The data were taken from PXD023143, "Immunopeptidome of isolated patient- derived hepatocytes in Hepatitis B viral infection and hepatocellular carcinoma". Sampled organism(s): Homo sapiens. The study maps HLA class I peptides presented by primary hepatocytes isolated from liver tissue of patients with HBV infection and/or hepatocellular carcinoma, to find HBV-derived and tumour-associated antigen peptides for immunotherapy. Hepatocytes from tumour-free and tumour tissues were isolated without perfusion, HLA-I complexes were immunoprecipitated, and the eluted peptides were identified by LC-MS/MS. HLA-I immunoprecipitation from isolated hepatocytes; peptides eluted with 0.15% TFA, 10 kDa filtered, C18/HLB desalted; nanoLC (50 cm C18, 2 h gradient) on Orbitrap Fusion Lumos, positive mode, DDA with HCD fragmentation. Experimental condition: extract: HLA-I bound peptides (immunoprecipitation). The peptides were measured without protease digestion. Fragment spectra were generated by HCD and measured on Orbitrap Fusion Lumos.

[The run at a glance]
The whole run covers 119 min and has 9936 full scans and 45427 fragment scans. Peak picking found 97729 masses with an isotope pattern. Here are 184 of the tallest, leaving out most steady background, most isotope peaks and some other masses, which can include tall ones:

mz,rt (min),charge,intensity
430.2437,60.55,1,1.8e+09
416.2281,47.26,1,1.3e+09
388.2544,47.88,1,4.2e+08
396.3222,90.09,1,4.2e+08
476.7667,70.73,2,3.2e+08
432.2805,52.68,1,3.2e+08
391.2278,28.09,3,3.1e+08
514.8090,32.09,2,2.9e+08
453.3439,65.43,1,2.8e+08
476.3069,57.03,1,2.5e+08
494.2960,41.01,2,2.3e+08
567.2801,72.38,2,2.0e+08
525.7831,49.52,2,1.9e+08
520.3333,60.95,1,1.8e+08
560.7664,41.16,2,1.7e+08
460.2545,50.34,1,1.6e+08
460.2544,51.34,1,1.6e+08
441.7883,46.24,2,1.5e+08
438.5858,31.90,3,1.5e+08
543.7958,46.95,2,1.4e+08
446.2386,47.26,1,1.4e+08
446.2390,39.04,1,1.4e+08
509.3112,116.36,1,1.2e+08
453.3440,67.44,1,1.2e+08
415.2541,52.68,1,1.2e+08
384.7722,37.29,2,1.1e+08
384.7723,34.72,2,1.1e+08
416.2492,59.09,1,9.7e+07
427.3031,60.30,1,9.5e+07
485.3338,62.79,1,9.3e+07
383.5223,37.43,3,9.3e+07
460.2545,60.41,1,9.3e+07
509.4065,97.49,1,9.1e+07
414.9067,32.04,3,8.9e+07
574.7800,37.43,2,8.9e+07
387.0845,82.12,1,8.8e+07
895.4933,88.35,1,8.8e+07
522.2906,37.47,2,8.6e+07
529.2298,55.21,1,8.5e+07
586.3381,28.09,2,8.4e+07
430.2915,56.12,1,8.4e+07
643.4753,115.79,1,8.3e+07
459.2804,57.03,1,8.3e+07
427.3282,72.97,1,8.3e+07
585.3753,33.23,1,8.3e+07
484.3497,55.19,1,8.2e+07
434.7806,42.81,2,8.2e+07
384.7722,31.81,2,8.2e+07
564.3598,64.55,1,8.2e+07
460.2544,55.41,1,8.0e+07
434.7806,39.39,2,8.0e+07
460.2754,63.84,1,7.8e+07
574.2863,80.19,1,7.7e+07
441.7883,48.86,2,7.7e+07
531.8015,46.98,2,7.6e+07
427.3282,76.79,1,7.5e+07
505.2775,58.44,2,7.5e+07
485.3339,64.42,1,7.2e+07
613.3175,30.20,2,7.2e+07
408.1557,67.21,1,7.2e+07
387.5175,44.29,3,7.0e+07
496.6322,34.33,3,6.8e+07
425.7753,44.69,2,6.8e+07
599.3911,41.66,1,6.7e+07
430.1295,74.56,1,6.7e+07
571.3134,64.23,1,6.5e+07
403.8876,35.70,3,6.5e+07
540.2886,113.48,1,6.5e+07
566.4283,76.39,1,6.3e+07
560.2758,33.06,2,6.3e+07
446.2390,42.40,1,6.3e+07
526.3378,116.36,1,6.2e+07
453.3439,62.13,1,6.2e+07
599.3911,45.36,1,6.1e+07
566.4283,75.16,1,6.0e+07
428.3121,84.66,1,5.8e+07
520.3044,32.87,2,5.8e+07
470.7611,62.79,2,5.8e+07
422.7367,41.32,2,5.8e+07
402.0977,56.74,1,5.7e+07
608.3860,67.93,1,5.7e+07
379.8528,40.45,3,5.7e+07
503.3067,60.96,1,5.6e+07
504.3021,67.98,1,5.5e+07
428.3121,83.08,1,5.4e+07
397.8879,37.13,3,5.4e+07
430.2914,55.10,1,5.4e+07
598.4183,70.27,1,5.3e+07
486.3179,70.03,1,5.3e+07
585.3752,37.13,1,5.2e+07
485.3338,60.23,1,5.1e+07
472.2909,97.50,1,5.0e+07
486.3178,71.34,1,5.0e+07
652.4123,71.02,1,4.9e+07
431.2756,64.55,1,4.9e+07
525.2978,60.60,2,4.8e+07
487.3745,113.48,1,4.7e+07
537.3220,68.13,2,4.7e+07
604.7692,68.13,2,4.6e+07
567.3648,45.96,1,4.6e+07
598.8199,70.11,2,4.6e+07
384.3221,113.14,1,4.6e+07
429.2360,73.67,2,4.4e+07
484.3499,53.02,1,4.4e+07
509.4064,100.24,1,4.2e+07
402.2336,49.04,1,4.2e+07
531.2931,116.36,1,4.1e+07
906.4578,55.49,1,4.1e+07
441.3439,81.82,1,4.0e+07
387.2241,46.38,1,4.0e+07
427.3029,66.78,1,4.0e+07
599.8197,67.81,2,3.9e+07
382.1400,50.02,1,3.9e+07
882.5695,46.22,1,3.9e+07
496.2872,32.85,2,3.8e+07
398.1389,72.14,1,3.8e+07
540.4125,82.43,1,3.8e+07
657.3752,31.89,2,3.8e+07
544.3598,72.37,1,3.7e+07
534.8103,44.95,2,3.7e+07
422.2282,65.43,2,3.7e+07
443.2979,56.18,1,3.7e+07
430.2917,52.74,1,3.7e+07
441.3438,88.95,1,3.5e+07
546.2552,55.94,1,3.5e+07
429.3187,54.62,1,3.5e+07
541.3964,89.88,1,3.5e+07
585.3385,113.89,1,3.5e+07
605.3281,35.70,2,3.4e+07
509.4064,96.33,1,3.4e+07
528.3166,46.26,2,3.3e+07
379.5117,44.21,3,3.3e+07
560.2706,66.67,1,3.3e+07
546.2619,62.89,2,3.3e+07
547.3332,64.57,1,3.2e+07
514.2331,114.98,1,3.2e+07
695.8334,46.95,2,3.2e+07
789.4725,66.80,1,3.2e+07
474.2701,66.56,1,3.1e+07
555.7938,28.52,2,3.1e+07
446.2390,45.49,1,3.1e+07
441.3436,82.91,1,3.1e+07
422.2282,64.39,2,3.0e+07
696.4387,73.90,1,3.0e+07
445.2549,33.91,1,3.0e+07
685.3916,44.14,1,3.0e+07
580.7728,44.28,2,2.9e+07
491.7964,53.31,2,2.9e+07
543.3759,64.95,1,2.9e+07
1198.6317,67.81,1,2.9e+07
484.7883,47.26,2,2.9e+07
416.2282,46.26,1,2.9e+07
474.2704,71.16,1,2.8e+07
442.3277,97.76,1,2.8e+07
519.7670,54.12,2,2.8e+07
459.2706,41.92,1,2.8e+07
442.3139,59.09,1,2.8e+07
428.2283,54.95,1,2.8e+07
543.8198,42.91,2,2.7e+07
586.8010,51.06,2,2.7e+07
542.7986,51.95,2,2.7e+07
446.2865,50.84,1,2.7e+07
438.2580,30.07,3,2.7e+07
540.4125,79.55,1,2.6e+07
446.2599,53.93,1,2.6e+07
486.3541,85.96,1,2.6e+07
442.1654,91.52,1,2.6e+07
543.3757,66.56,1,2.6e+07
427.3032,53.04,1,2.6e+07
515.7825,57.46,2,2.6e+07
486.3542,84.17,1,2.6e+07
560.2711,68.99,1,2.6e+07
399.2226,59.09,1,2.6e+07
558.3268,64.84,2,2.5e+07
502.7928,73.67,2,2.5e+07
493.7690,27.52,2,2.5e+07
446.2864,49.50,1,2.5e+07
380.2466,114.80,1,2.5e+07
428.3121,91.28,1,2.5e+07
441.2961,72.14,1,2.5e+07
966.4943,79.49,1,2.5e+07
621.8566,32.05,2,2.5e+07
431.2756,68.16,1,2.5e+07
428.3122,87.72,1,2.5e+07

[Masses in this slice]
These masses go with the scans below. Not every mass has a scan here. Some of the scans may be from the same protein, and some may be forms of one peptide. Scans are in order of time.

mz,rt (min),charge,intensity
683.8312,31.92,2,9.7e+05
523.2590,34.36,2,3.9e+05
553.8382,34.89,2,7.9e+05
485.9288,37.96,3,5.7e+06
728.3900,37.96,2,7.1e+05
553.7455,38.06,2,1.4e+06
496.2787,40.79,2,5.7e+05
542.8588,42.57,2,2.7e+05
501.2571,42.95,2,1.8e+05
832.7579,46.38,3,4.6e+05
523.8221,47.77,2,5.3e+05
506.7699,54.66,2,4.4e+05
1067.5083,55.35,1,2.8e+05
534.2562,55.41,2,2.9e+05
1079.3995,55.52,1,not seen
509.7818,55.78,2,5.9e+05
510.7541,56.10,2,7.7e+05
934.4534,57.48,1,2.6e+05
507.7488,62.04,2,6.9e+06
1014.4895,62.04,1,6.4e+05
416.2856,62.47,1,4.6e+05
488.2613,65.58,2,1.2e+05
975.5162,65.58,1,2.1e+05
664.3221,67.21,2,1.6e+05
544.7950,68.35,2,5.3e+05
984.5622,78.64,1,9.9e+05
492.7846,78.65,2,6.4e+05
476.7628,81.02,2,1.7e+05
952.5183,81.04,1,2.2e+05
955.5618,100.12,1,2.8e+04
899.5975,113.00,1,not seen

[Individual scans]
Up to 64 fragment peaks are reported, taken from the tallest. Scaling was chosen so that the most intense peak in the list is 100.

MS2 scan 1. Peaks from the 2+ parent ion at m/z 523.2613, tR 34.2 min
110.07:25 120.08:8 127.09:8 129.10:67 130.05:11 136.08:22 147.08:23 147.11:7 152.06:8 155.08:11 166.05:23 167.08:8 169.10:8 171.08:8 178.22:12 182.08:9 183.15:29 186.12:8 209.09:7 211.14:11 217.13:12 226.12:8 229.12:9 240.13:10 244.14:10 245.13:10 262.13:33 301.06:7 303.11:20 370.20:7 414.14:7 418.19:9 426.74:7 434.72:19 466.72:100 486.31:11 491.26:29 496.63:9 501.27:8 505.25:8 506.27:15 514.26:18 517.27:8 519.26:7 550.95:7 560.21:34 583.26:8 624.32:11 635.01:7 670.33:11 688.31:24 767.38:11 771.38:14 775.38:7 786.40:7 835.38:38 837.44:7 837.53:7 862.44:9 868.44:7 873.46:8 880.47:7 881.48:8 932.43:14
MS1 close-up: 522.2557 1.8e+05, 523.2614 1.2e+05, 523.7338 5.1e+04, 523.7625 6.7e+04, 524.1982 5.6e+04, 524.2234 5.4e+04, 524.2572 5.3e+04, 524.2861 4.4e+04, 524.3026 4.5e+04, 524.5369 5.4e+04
Suggested sequence: LPFKGAEHM(+15.99)
Estimated probability: 0.99
Ions assigned:
imm. H 110.07
imm. F 120.08
y1 166.05
a2 183.15
int. KG 186.12
b2 211.14
int. PF-28 217.13
int. PF 245.13
y2 303.11
y7(2+) 418.19
y8-64(2+) 434.72
y8(2+) 466.72
b4 486.31
precursor-64(2+) 491.26
precursor-18(2+) 514.26
y5 560.21
y6-64 624.32
y6 688.31
y7-64 771.38
y7 835.38
y8-64 868.44
b8 880.47
y8 932.43

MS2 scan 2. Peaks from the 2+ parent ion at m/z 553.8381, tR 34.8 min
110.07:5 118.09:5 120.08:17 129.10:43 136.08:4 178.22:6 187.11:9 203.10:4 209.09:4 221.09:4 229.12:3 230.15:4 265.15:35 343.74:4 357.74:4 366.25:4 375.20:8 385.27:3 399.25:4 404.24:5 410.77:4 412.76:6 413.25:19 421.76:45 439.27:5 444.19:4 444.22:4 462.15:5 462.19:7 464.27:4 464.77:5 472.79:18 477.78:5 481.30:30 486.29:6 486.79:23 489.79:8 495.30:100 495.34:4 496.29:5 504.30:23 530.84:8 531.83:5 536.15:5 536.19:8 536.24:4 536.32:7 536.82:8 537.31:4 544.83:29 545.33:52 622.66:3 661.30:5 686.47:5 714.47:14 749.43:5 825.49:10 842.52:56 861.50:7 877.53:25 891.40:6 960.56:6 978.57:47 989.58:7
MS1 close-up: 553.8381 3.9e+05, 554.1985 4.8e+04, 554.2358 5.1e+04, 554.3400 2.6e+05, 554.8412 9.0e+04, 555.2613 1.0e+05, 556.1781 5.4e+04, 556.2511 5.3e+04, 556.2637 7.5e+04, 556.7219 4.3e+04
Suggested sequence: KTKRSIQFV
Estimated probability: 0.99
Ions assigned:
y1 118.09
imm. F 120.08
b2 230.15
y2 265.15
b6(2+) 357.74
y3-18 375.20
b7-18(2+) 412.76
b7-17(2+) 413.25
b7(2+) 421.76
y7(2+) 439.27
b8-18(2+) 486.29
b8-17(2+) 486.79
y8(2+) 489.79
b8(2+) 495.30
precursor-18(2+) 544.83
precursor-17(2+) 545.33
a6 686.47
b6 714.47
y6 749.43
b7-17 825.49
b7 842.52
y7 877.53
y8-18 960.56
y8 978.57
b8 989.58

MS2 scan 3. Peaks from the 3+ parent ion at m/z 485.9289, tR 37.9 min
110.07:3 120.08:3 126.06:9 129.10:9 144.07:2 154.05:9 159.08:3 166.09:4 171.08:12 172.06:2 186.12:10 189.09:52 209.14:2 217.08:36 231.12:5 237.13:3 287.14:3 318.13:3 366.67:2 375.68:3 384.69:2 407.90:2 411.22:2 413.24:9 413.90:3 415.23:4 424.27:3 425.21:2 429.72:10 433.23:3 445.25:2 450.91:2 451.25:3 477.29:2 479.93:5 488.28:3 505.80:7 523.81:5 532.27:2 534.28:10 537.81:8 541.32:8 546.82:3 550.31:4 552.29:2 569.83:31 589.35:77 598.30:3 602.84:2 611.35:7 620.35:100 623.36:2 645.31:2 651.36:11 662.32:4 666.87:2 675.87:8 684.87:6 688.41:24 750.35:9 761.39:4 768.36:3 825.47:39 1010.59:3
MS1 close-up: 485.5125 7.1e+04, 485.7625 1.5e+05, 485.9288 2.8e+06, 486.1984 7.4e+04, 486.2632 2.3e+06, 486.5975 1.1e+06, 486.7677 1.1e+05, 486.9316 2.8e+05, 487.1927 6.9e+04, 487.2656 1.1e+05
Suggested sequence: SETGAGKHVPRAVF
Estimated probability: 0.99
Ions assigned:
imm. H 110.07
imm. F 120.08
int. TG 159.08
y1 166.09
int. GK 186.12
a2 189.09
int. HV-28 209.14
b2 217.08
int. HV 237.13
int. TGAG 287.14
b3 318.13
b8-18(2+) 375.68
b8(2+) 384.69
y7(2+) 413.24
y12(3+) 413.90
int. VPRA 424.27
b9-18(2+) 425.21
y8(2+) 477.29
precursor-18(3+) 479.93
y9(2+) 505.80
y10(2+) 541.32
b11-17(2+) 552.29
y11(2+) 569.83
y5 589.35
y12-18(2+) 611.35
y12(2+) 620.35
y13-18(2+) 675.87
y13(2+) 684.87
y6 688.41
b8-18 750.35
b8 768.36
y7 825.47
y9 1010.59

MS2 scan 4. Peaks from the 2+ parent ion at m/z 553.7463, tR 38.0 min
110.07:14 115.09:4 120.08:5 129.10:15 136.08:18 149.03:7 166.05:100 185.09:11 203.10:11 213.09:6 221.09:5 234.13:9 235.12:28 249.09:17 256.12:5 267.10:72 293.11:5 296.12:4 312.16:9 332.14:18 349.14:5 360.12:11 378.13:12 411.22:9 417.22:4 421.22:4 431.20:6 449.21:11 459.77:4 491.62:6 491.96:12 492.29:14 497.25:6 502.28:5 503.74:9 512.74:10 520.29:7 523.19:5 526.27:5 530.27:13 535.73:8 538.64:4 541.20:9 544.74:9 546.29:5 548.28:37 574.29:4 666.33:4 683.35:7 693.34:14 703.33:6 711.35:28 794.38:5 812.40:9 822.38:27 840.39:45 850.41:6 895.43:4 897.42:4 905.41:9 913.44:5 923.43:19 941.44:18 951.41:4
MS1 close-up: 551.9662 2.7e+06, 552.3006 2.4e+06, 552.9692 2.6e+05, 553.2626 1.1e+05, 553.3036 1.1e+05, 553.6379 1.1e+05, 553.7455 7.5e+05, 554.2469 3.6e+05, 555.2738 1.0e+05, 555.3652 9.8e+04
Suggested sequence: HPDVVYETM(+15.99)
Estimated probability: 0.99
Ions assigned:
imm. H 110.07
imm. Y 136.08
y1 166.05
int. PD-28 185.09
y2-64 203.10
int. PD 213.09
b2 235.12
y2-18 249.09
y2 267.10
int. YE 293.11
int. PDV 312.16
b3-18 332.14
y3-18 378.13
int. PDVV 411.22
a4 421.22
b4-18 431.20
b4 449.21
a5 520.29
b5-18 530.27
y4-18 541.20
precursor-18(2+) 544.74
b5 548.28
int. PDVVY 574.29
a6 683.35
b6-18 693.34
int. PDVVYE 703.33
b6 711.35
a7 812.40
b7-18 822.38
b7 840.39
a8 913.44
b8-18 923.43
b8 941.44
y8-18 951.41

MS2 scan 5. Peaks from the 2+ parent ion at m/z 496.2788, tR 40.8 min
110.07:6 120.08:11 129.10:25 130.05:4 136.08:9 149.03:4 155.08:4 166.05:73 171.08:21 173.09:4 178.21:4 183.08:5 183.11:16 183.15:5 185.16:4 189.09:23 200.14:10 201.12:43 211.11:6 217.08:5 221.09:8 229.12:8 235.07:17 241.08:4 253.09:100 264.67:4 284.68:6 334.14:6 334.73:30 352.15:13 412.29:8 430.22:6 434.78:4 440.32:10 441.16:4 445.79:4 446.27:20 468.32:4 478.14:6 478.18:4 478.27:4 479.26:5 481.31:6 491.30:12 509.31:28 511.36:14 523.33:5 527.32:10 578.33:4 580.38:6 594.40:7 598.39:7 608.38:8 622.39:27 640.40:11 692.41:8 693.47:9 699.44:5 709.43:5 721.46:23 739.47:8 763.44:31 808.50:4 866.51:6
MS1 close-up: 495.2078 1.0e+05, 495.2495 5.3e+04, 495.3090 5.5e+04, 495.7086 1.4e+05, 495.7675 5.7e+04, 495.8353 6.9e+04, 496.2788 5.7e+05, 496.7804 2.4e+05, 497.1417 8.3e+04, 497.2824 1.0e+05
Suggested sequence: EVAKVIVSM(+15.99)
Estimated probability: 0.99
Ions assigned:
y1 166.05
y2-64 189.09
int. AK 200.14
a2 201.12
b2-18 211.11
b2 229.12
y2-18 235.07
y2 253.09
y3-18 334.14
y3 352.15
int. AKVI 412.29
int. KVIV 440.32
b5-18 509.31
b5 527.32
b6-18 622.39
b6 640.40
y6 692.41
y7-64 699.44
b7-18 721.46
b7 739.47
y7 763.44
b8-18 808.50

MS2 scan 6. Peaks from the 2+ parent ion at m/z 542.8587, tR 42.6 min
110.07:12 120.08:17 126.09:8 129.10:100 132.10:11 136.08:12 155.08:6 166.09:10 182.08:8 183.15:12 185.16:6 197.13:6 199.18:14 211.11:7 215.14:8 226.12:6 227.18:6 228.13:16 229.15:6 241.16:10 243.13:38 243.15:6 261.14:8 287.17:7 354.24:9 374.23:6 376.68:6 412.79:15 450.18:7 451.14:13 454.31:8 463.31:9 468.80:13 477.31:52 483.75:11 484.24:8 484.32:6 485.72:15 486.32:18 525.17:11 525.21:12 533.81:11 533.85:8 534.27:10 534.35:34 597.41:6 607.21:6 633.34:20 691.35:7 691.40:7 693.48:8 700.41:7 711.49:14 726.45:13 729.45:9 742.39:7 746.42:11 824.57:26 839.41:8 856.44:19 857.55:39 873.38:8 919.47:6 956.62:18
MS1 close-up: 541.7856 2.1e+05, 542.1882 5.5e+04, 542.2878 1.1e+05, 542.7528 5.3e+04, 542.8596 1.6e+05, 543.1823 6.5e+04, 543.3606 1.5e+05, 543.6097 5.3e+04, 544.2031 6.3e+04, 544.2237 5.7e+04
Suggested sequence: KVKNKILEL
Estimated probability: 0.99
Ions assigned:
y1 132.10
y2-18 243.13
y2 261.14
y3 374.23
b7(2+) 412.79
b8-17(2+) 468.80
b8(2+) 477.31
precursor-18(2+) 533.85
precursor-17(2+) 534.35
b6-18 693.48
b6 711.49
y6 729.45
b7 824.57
y7 857.55
y8 956.62

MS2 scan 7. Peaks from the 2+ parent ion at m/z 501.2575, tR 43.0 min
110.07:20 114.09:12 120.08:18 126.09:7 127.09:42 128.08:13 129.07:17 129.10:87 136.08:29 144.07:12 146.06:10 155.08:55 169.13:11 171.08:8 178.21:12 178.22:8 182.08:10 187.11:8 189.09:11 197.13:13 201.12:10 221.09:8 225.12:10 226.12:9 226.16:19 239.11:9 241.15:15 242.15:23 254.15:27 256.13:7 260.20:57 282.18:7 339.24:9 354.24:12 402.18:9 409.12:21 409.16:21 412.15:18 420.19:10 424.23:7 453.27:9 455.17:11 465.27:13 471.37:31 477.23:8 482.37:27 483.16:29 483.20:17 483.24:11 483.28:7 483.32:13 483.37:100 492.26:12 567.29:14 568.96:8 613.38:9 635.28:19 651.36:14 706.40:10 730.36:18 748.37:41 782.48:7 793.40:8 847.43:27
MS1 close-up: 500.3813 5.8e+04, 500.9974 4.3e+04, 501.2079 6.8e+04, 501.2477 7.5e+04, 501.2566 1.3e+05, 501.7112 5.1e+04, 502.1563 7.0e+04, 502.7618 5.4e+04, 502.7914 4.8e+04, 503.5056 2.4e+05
Suggested sequence: GPVLNTHTY
Estimated probability: 0.99
Ions assigned:
imm. H 110.07
a2 127.09
imm. Y 136.08
b2 155.08
y1 182.08
a3 226.16
b3 254.15
y3-18 402.18
y3 420.19
precursor-18(2+) 492.26
y5 635.28
y6-18 730.36
y6 748.37
y7 847.43

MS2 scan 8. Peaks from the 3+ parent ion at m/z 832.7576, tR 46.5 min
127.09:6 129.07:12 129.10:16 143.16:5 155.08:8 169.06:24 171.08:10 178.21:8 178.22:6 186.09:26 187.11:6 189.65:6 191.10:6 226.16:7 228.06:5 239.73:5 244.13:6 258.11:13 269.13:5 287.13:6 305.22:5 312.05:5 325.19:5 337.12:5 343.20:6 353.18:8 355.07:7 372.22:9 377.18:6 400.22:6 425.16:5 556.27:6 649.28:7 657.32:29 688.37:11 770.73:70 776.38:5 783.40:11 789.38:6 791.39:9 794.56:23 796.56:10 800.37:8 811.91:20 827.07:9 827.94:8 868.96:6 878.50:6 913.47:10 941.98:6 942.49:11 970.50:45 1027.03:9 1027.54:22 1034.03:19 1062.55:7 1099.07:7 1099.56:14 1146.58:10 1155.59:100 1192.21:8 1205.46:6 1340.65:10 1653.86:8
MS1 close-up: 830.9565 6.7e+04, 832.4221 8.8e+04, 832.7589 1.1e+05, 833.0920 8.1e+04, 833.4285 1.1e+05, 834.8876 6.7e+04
Suggested sequence: unassigned

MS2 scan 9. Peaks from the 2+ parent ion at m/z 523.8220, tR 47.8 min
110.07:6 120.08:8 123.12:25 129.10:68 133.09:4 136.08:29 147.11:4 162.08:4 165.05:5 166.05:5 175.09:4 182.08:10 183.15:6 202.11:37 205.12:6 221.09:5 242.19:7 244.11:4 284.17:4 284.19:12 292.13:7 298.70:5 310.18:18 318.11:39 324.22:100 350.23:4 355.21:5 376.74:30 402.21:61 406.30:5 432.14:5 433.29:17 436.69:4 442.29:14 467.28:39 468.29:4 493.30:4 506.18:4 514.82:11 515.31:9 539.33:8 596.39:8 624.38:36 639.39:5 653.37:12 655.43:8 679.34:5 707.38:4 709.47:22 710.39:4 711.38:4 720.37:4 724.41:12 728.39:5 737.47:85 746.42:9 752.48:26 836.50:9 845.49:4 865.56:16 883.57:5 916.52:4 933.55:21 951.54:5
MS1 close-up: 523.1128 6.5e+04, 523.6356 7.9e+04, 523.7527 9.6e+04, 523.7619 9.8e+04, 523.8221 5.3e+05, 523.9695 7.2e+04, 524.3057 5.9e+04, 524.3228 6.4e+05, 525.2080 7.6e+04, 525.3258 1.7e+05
Suggested sequence: LPSRGILKY
Estimated probability: 0.99
Ions assigned:
imm. Y 136.08
y1 182.08
a2 183.15
y2 310.18
b8(2+) 433.29
y8(2+) 467.28
precursor-18(2+) 514.82
precursor-17(2+) 515.31
a6 596.39
b6 624.38
a7 709.47
b7 737.47
y7 836.50
b8 865.56
y8-17 916.52
y8 933.55

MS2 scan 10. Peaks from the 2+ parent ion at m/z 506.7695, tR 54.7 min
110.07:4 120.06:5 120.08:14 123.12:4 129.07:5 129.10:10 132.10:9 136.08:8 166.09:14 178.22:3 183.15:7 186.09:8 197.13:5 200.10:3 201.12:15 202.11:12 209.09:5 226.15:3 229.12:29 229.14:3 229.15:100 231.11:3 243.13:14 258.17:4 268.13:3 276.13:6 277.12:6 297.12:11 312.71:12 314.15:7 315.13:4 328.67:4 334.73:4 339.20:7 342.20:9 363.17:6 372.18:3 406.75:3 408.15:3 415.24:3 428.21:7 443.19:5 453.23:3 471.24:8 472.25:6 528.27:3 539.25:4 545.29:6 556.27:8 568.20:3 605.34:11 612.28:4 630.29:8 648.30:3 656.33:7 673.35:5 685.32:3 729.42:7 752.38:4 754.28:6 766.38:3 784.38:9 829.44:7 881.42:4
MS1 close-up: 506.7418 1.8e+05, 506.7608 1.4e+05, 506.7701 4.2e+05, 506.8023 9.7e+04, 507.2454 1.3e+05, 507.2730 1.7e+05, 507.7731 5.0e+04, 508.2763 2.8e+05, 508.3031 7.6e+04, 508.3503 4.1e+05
Suggested sequence: VELEGQQPI
Estimated probability: 0.99
Ions assigned:
y1 132.10
a2 201.12
b2 229.12
y2 229.15
int. EGQ-18 297.12
int. GQQ 314.15
int. EGQ 315.13
y3-18 339.20
b3 342.20
int. ELE 372.18
int. LEGQ 428.21
int. EGQQ 443.19
b4-18 453.23
b4 471.24
b5 528.27
b6 656.33
b7-18 766.38
b7 784.38

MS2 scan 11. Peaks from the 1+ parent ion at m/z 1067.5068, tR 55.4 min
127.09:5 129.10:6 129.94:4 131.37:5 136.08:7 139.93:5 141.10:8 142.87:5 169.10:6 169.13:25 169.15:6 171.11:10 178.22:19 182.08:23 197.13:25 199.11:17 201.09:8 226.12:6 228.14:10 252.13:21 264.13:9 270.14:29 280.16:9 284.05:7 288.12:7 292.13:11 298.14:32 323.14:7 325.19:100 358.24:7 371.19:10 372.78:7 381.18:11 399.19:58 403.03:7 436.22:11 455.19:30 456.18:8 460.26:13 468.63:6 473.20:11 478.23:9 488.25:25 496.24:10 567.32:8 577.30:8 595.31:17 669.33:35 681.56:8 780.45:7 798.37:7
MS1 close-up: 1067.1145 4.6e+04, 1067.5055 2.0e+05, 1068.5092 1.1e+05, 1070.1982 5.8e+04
Suggested sequence: TPAEPVQYY
Estimated probability: 0.99
Ions assigned:
imm. Y 136.08
a2 171.11
y1 182.08
b2 199.11
b3 270.14
int. PAE 298.14
int. PVQ 325.19
a4 371.19
b4-18 381.18
b4 399.19
y3-18 455.19
y3 473.20
b5-18 478.23
int. PVQY 488.25
b5 496.24
b6-18 577.30
b6 595.31
y5 669.33
y6 798.37

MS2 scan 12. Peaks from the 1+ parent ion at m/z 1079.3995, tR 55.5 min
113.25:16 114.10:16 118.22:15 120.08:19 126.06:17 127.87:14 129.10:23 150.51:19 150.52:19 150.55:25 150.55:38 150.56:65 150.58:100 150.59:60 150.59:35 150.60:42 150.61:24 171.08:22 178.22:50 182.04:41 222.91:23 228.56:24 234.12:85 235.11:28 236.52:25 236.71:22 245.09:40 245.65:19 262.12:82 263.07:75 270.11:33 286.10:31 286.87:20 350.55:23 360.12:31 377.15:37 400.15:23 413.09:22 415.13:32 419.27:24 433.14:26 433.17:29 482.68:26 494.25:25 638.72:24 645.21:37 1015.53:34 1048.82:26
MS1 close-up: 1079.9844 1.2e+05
Suggested sequence: NFDSTDM(+15.99)SF
Estimated probability: 0.90
Ions assigned:
imm. F 120.08
a2 234.12
y2-18 235.11
b2 262.12
b3 377.15
y3 400.15

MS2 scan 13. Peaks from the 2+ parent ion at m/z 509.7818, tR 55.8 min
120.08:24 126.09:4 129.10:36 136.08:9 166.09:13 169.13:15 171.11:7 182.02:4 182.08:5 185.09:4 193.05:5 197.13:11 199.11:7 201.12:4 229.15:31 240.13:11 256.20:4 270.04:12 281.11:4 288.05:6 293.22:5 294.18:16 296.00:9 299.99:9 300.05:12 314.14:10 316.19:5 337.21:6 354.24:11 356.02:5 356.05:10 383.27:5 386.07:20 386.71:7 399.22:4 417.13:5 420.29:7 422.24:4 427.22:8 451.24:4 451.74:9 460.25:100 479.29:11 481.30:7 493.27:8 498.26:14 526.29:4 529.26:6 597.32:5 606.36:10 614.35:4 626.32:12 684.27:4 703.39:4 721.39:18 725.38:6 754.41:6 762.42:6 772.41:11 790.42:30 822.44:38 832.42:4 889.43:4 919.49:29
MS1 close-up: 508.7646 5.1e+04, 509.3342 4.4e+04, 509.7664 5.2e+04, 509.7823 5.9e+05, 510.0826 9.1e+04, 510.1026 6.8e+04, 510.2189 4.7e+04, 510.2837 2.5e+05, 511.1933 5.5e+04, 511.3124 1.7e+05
Suggested sequence: VPTDLAQKF
Estimated probability: 0.99
Ions assigned:
imm. F 120.08
y1 166.09
a2 169.13
int. PT-28 171.11
b2 197.13
int. PT 199.11
y2 294.18
int. PTD 314.14
y3 422.24
int. PTDL 427.22
y8-18(2+) 451.24
y8-17(2+) 451.74
y8(2+) 460.25
y4 493.27
int. PTDLA 498.26
b5 526.29
b6 597.32
y5 606.36
int. PTDLAQ 626.32
y6 721.39
b7 725.38
y7 822.44
y8 919.49

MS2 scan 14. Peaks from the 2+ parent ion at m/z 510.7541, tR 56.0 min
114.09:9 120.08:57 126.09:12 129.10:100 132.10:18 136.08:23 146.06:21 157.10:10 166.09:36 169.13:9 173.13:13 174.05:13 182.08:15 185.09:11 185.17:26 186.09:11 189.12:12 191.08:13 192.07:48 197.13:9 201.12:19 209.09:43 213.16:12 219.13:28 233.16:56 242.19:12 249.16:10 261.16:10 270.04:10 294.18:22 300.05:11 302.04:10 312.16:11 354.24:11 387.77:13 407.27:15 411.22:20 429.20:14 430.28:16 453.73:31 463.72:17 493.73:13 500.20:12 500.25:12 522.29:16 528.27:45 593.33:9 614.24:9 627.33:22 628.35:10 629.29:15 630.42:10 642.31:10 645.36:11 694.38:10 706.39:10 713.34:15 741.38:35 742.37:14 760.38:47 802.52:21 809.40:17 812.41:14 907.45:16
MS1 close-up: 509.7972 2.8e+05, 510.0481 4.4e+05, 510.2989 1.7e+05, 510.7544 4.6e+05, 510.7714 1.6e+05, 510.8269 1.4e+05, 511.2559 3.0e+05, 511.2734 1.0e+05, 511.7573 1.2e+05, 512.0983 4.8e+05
Suggested sequence: NPDTADLKF
Estimated probability: 0.99
Ions assigned:
imm. F 120.08
y1 166.09
y2 294.18
y3 407.27
y8(2+) 453.73
y4 522.29
y5 593.33
b6 614.24
y6 694.38
y7 809.40

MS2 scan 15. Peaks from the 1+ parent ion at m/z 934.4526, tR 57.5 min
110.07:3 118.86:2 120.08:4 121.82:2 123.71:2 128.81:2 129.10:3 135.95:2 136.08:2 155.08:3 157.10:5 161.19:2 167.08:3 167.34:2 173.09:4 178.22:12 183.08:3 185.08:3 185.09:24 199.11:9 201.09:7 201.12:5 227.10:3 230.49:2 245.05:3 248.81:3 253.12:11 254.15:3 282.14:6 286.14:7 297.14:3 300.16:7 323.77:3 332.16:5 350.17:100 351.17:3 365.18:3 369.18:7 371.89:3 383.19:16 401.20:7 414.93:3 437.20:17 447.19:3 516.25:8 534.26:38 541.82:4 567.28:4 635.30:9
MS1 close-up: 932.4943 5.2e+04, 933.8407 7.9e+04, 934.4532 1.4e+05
Suggested sequence: EAVTPSPSF
Estimated probability: 0.99
Ions assigned:
imm. F 120.08
int. PS-28 157.10
int. PS-18 167.08
a2 173.09
int. PS 185.09
int. TP 199.11
b2 201.09
int. VT 201.12
y2 253.12
int. PSP 282.14
int. TPS 286.14
b3 300.16
y3-18 332.16
y3 350.17
int. PSPS 369.18
b4-18 383.19
b4 401.20
y4 437.20
y5-18 516.25
y5 534.26
b6-18 567.28
y6 635.30

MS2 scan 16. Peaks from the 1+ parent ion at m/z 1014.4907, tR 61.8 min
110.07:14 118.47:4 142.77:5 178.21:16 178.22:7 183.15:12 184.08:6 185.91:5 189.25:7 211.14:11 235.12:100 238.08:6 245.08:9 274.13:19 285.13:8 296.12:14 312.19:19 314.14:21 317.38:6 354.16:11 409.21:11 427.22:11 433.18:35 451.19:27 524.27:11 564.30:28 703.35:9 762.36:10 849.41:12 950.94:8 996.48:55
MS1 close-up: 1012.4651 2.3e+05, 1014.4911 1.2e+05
Suggested sequence: HPTDPLTSF
Estimated probability: 0.98
Ions assigned:
imm. H 110.07
int. PL-28 183.15
int. PL 211.14
b2 235.12
int. PTD-18 296.12
int. PLT 312.19
int. PTD 314.14
y3 354.16
int. TDPL 427.22
b4-18 433.18
b4 451.19
int. PTDPL 524.27
y5 564.30
y7-18 762.36
b8 849.41
precursor-18 996.48

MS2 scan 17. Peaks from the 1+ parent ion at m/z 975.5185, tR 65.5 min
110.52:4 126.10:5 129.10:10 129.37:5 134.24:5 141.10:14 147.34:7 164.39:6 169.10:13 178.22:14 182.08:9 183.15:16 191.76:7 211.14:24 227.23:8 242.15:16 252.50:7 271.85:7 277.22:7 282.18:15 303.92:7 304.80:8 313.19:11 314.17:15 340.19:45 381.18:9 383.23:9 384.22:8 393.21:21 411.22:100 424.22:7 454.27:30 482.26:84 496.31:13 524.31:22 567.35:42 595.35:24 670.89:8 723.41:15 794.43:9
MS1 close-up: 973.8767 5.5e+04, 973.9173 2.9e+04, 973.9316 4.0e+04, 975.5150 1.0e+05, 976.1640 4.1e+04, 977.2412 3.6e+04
Suggested sequence: APLEAIQAY
Estimated probability: 0.99
Ions assigned:
a2 141.10
b2 169.10
y1 182.08
int. PL-28 183.15
int. PL 211.14
int. IQ 242.15
b3 282.18
int. AIQ 313.19
int. LEA 314.17
int. PLE 340.19
y3 381.18
a4 383.23
int. AIQA 384.22
b4-18 393.21
b4 411.22
a5 454.27
b5 482.26
int. PLEAI 524.31
a6 567.35
b6 595.35
b7 723.41
b8 794.43

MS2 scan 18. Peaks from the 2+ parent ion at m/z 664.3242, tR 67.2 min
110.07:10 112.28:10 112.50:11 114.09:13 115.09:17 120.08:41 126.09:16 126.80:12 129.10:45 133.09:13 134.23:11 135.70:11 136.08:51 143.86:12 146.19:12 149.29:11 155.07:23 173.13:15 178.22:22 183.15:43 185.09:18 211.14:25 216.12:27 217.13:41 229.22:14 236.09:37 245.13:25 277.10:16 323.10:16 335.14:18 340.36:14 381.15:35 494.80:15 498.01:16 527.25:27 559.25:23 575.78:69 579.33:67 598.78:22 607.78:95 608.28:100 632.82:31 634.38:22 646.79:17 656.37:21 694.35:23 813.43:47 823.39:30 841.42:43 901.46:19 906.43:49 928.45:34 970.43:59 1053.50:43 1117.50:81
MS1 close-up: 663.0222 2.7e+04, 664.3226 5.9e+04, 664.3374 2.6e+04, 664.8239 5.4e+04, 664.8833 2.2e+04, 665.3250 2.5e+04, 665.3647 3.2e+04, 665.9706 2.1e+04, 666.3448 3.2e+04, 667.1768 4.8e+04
Suggested sequence: LPFM(+15.99)EDLRQY
Estimated probability: 0.99
Ions assigned:
imm. F 120.08
imm. Y 136.08
a2 183.15
b2 211.14
y8-64(2+) 527.25
y8(2+) 559.25
y9-64(2+) 575.78
y4 579.33
y9-18(2+) 598.78
y9(2+) 607.78
y9(2+)+i 608.28
y5 694.35
y6 823.39
y7-64 906.43
y7 970.43
y8-64 1053.50
y8 1117.50

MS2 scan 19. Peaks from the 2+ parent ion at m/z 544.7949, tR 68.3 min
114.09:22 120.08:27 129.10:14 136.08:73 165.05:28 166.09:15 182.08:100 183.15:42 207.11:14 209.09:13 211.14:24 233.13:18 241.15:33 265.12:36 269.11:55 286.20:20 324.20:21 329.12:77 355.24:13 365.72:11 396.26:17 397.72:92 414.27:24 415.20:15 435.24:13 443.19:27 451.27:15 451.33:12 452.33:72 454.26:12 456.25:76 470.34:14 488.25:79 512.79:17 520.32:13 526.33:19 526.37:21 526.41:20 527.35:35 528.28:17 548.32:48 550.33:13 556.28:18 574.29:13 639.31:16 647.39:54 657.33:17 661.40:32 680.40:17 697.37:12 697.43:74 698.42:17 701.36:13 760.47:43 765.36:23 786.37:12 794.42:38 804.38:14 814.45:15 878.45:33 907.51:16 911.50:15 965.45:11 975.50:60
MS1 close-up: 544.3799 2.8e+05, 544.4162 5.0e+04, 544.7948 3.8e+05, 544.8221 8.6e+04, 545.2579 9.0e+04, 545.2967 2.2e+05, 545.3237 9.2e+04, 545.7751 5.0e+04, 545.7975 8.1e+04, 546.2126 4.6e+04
Suggested sequence: LPLSHLVM(+15.99)Y
Estimated probability: 0.99
Ions assigned:
imm. Y 136.08
y1 182.08
a2 183.15
b2 211.14
y2-64 265.12
y2 329.12
int. PLSH 435.24
int. LSHL 451.27
b8(2+) 454.26
y8-64(2+) 456.25
y8(2+) 488.25
precursor-64(2+) 512.79
a5 520.32
b5 548.32
int. PLSHLV 647.39
b6 661.40
y6-64 701.36
b7 760.47
y6 765.36
y7-64 814.45
y7 878.45
b8 907.51
y8-64 911.50
y8 975.50

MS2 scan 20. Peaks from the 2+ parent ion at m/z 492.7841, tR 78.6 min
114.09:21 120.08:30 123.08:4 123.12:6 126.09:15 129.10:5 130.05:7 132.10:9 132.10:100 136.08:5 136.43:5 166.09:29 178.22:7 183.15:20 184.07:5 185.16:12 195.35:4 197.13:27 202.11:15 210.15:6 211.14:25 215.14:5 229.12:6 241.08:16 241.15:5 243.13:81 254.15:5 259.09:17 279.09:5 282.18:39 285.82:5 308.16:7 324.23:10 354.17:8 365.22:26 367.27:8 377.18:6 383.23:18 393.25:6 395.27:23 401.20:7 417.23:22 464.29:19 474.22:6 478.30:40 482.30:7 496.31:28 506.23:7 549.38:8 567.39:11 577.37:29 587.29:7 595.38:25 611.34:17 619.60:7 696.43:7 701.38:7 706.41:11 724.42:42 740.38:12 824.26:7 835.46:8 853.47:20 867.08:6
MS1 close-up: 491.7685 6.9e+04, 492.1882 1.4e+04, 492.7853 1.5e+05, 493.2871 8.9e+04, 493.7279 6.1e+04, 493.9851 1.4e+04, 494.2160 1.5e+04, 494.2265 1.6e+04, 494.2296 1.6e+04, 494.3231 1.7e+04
Suggested sequence: LPIATVEEL
Estimated probability: 0.98
Ions assigned:
y1-18 114.09
y1 132.10
a2 183.15
b2 211.14
int. VE 229.12
int. EE-18 241.08
y2-18 243.13
int. EE 259.09
int. PIA 282.18
b3 324.23
a4 367.27
int. PIAT 383.23
b4 395.27
int. ATVE 401.20
b5-18 478.30
int. PIATV 482.30
b5 496.31
a6 567.39
b6-18 577.37
b6 595.38
int. PIATVE 611.34
a7 696.43
b7-18 706.41
b7 724.42
b8-18 835.46
b8 853.47

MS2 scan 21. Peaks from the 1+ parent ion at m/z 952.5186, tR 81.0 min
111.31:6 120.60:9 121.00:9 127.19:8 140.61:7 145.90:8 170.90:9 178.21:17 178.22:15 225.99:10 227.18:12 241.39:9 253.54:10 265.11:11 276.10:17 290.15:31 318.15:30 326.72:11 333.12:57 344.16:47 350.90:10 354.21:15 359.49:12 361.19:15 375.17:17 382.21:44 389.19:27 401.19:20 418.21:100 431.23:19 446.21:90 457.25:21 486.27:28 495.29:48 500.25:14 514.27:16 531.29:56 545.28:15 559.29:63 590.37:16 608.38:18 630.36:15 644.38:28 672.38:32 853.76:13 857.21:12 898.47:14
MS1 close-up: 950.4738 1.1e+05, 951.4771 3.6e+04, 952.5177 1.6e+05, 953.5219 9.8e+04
Suggested sequence: GAM(+15.99)GIILVY
Estimated probability: 0.95
Ions assigned:
b3 276.10
int. M(+15.99)GI 318.15
b4 333.12
b5-64 382.21
int. AM(+15.99)GI 389.19
a5 418.21
int. M(+15.99)GII 431.23
b5 446.21
b6-64 495.29
a6 531.29
b6 559.29
b7-64 608.38
a7 644.38
b7 672.38

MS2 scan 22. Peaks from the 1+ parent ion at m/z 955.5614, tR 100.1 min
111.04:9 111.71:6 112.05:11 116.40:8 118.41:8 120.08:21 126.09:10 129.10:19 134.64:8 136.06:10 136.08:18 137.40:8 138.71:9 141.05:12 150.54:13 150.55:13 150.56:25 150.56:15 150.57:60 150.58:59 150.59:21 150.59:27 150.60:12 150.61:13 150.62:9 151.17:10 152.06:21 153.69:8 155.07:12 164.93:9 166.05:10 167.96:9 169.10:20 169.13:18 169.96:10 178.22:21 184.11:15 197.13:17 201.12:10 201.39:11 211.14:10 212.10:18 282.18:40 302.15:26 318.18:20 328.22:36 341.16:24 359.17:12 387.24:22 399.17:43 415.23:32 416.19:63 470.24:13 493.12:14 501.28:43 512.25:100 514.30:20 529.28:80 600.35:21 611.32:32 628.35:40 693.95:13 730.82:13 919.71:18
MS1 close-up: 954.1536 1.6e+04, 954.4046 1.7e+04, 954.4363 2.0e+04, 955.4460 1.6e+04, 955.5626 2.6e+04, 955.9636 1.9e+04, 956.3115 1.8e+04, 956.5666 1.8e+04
Suggested sequence: NPFGLVPVL
Estimated probability: 0.99
Ions assigned:
imm. F 120.08
a2 184.11
b2 212.10
int. PFG 302.15
int. FGL 318.18
y3 328.22
b3 359.17
b4-17 399.17
int. PFGL 415.23
b4 416.19
a5 501.28
b5-17 512.25
int. PFGLV 514.30
b5 529.28
a6 600.35
b6-17 611.32
b6 628.35

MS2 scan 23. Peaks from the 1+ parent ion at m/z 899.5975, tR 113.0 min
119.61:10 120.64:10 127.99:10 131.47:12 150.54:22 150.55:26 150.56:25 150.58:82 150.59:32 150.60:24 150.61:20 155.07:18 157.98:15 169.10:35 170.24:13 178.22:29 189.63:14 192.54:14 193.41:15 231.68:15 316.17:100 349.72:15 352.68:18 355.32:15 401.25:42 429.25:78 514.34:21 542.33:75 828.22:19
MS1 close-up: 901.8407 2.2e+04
Suggested sequence: PAFLLLLL
Estimated probability: 0.75
Ions assigned:
b2 169.10
b3 316.17
a4 401.25
b4 429.25
a5 514.34
b5 542.33

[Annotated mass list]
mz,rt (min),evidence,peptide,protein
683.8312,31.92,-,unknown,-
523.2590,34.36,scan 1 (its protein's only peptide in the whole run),LPFKGAEHM(+15.99),SHE (rests on one peptide)
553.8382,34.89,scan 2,KTKRSIQFV,TUBA1B (or a close relative)
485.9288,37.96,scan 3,SETGAGKHVPRAVF,TUBA1B (or a close relative)
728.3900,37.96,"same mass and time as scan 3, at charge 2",SETGAGKHVPRAVF,TUBA1B (or a close relative)
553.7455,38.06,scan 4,HPDVVYETM(+15.99),APPL1
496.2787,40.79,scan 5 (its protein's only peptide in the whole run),EVAKVIVSM(+15.99),AKAP9 (rests on one peptide)
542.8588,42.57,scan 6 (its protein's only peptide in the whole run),KVKNKILEL,GGA1 (rests on one peptide)
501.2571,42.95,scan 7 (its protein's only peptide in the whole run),GPVLNTHTY,NRIP1 (rests on one peptide)
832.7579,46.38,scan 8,unknown,-
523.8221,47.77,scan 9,LPSRGILKY,MYO10
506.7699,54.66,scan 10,VELEGQQPI,ALDH4A1
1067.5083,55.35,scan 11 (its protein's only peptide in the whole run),TPAEPVQYY,NFYC (rests on one peptide)
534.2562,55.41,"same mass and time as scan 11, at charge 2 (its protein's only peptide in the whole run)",TPAEPVQYY,NFYC (rests on one peptide)
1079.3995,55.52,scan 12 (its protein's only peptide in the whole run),NFDSTDM(+15.99)SF,HIDE1 (rests on one peptide)
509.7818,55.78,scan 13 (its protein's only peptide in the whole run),VPTDLAQKF,RAB33B (rests on one peptide)
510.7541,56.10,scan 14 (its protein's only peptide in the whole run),NPDTADLKF,RCBTB2 (rests on one peptide)
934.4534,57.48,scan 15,EAVTPSPSF,APPL1
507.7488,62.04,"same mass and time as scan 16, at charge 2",HPTDPLTSF,THEMIS2
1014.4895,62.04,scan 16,HPTDPLTSF,THEMIS2
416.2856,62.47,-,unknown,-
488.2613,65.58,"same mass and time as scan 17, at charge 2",APLEAIQAY,RNF213
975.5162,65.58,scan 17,APLEAIQAY,RNF213
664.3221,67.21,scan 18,LPFM(+15.99)EDLRQY,XRCC5
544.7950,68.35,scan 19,LPLSHLVM(+15.99)Y,RNF213
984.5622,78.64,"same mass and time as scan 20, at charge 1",LPIATVEEL,THEMIS2
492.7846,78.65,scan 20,LPIATVEEL,THEMIS2
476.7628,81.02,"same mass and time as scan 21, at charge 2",GAM(+15.99)GIILVY,RAB13
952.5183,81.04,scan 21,GAM(+15.99)GIILVY,RAB13
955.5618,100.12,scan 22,NPFGLVPVL,GSTO1
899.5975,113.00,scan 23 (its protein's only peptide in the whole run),PAFLLLLL (uncertain),"TREML2, if the peptide is right (rests on one peptide)"

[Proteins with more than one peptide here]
- Scans 2 and 3: 2 peptides of Tubulin alpha-1B chain (TUBA1B, P68363). These scans cover residues 54-67 and 336-344 of its 451 residues. Each could also come from a close relative.
- Scans 4 and 15: 2 peptides of DCC-interacting protein 13-alpha (APPL1, Q9UKG1). These scans cover residues 396-404 and 517-525 of its 709 residues.
- Scans 16 and 20: 2 peptides of Protein THEMIS2 (THEMIS2, Q5TEJ8). These scans cover residues 464-472 and 523-531 of its 643 residues.
- Scans 17 and 19: 2 peptides of E3 ubiquitin-protein ligase RNF213 (RNF213, Q63HN8). These scans cover residues 765-773 and 1954-1962 of its 5207 residues.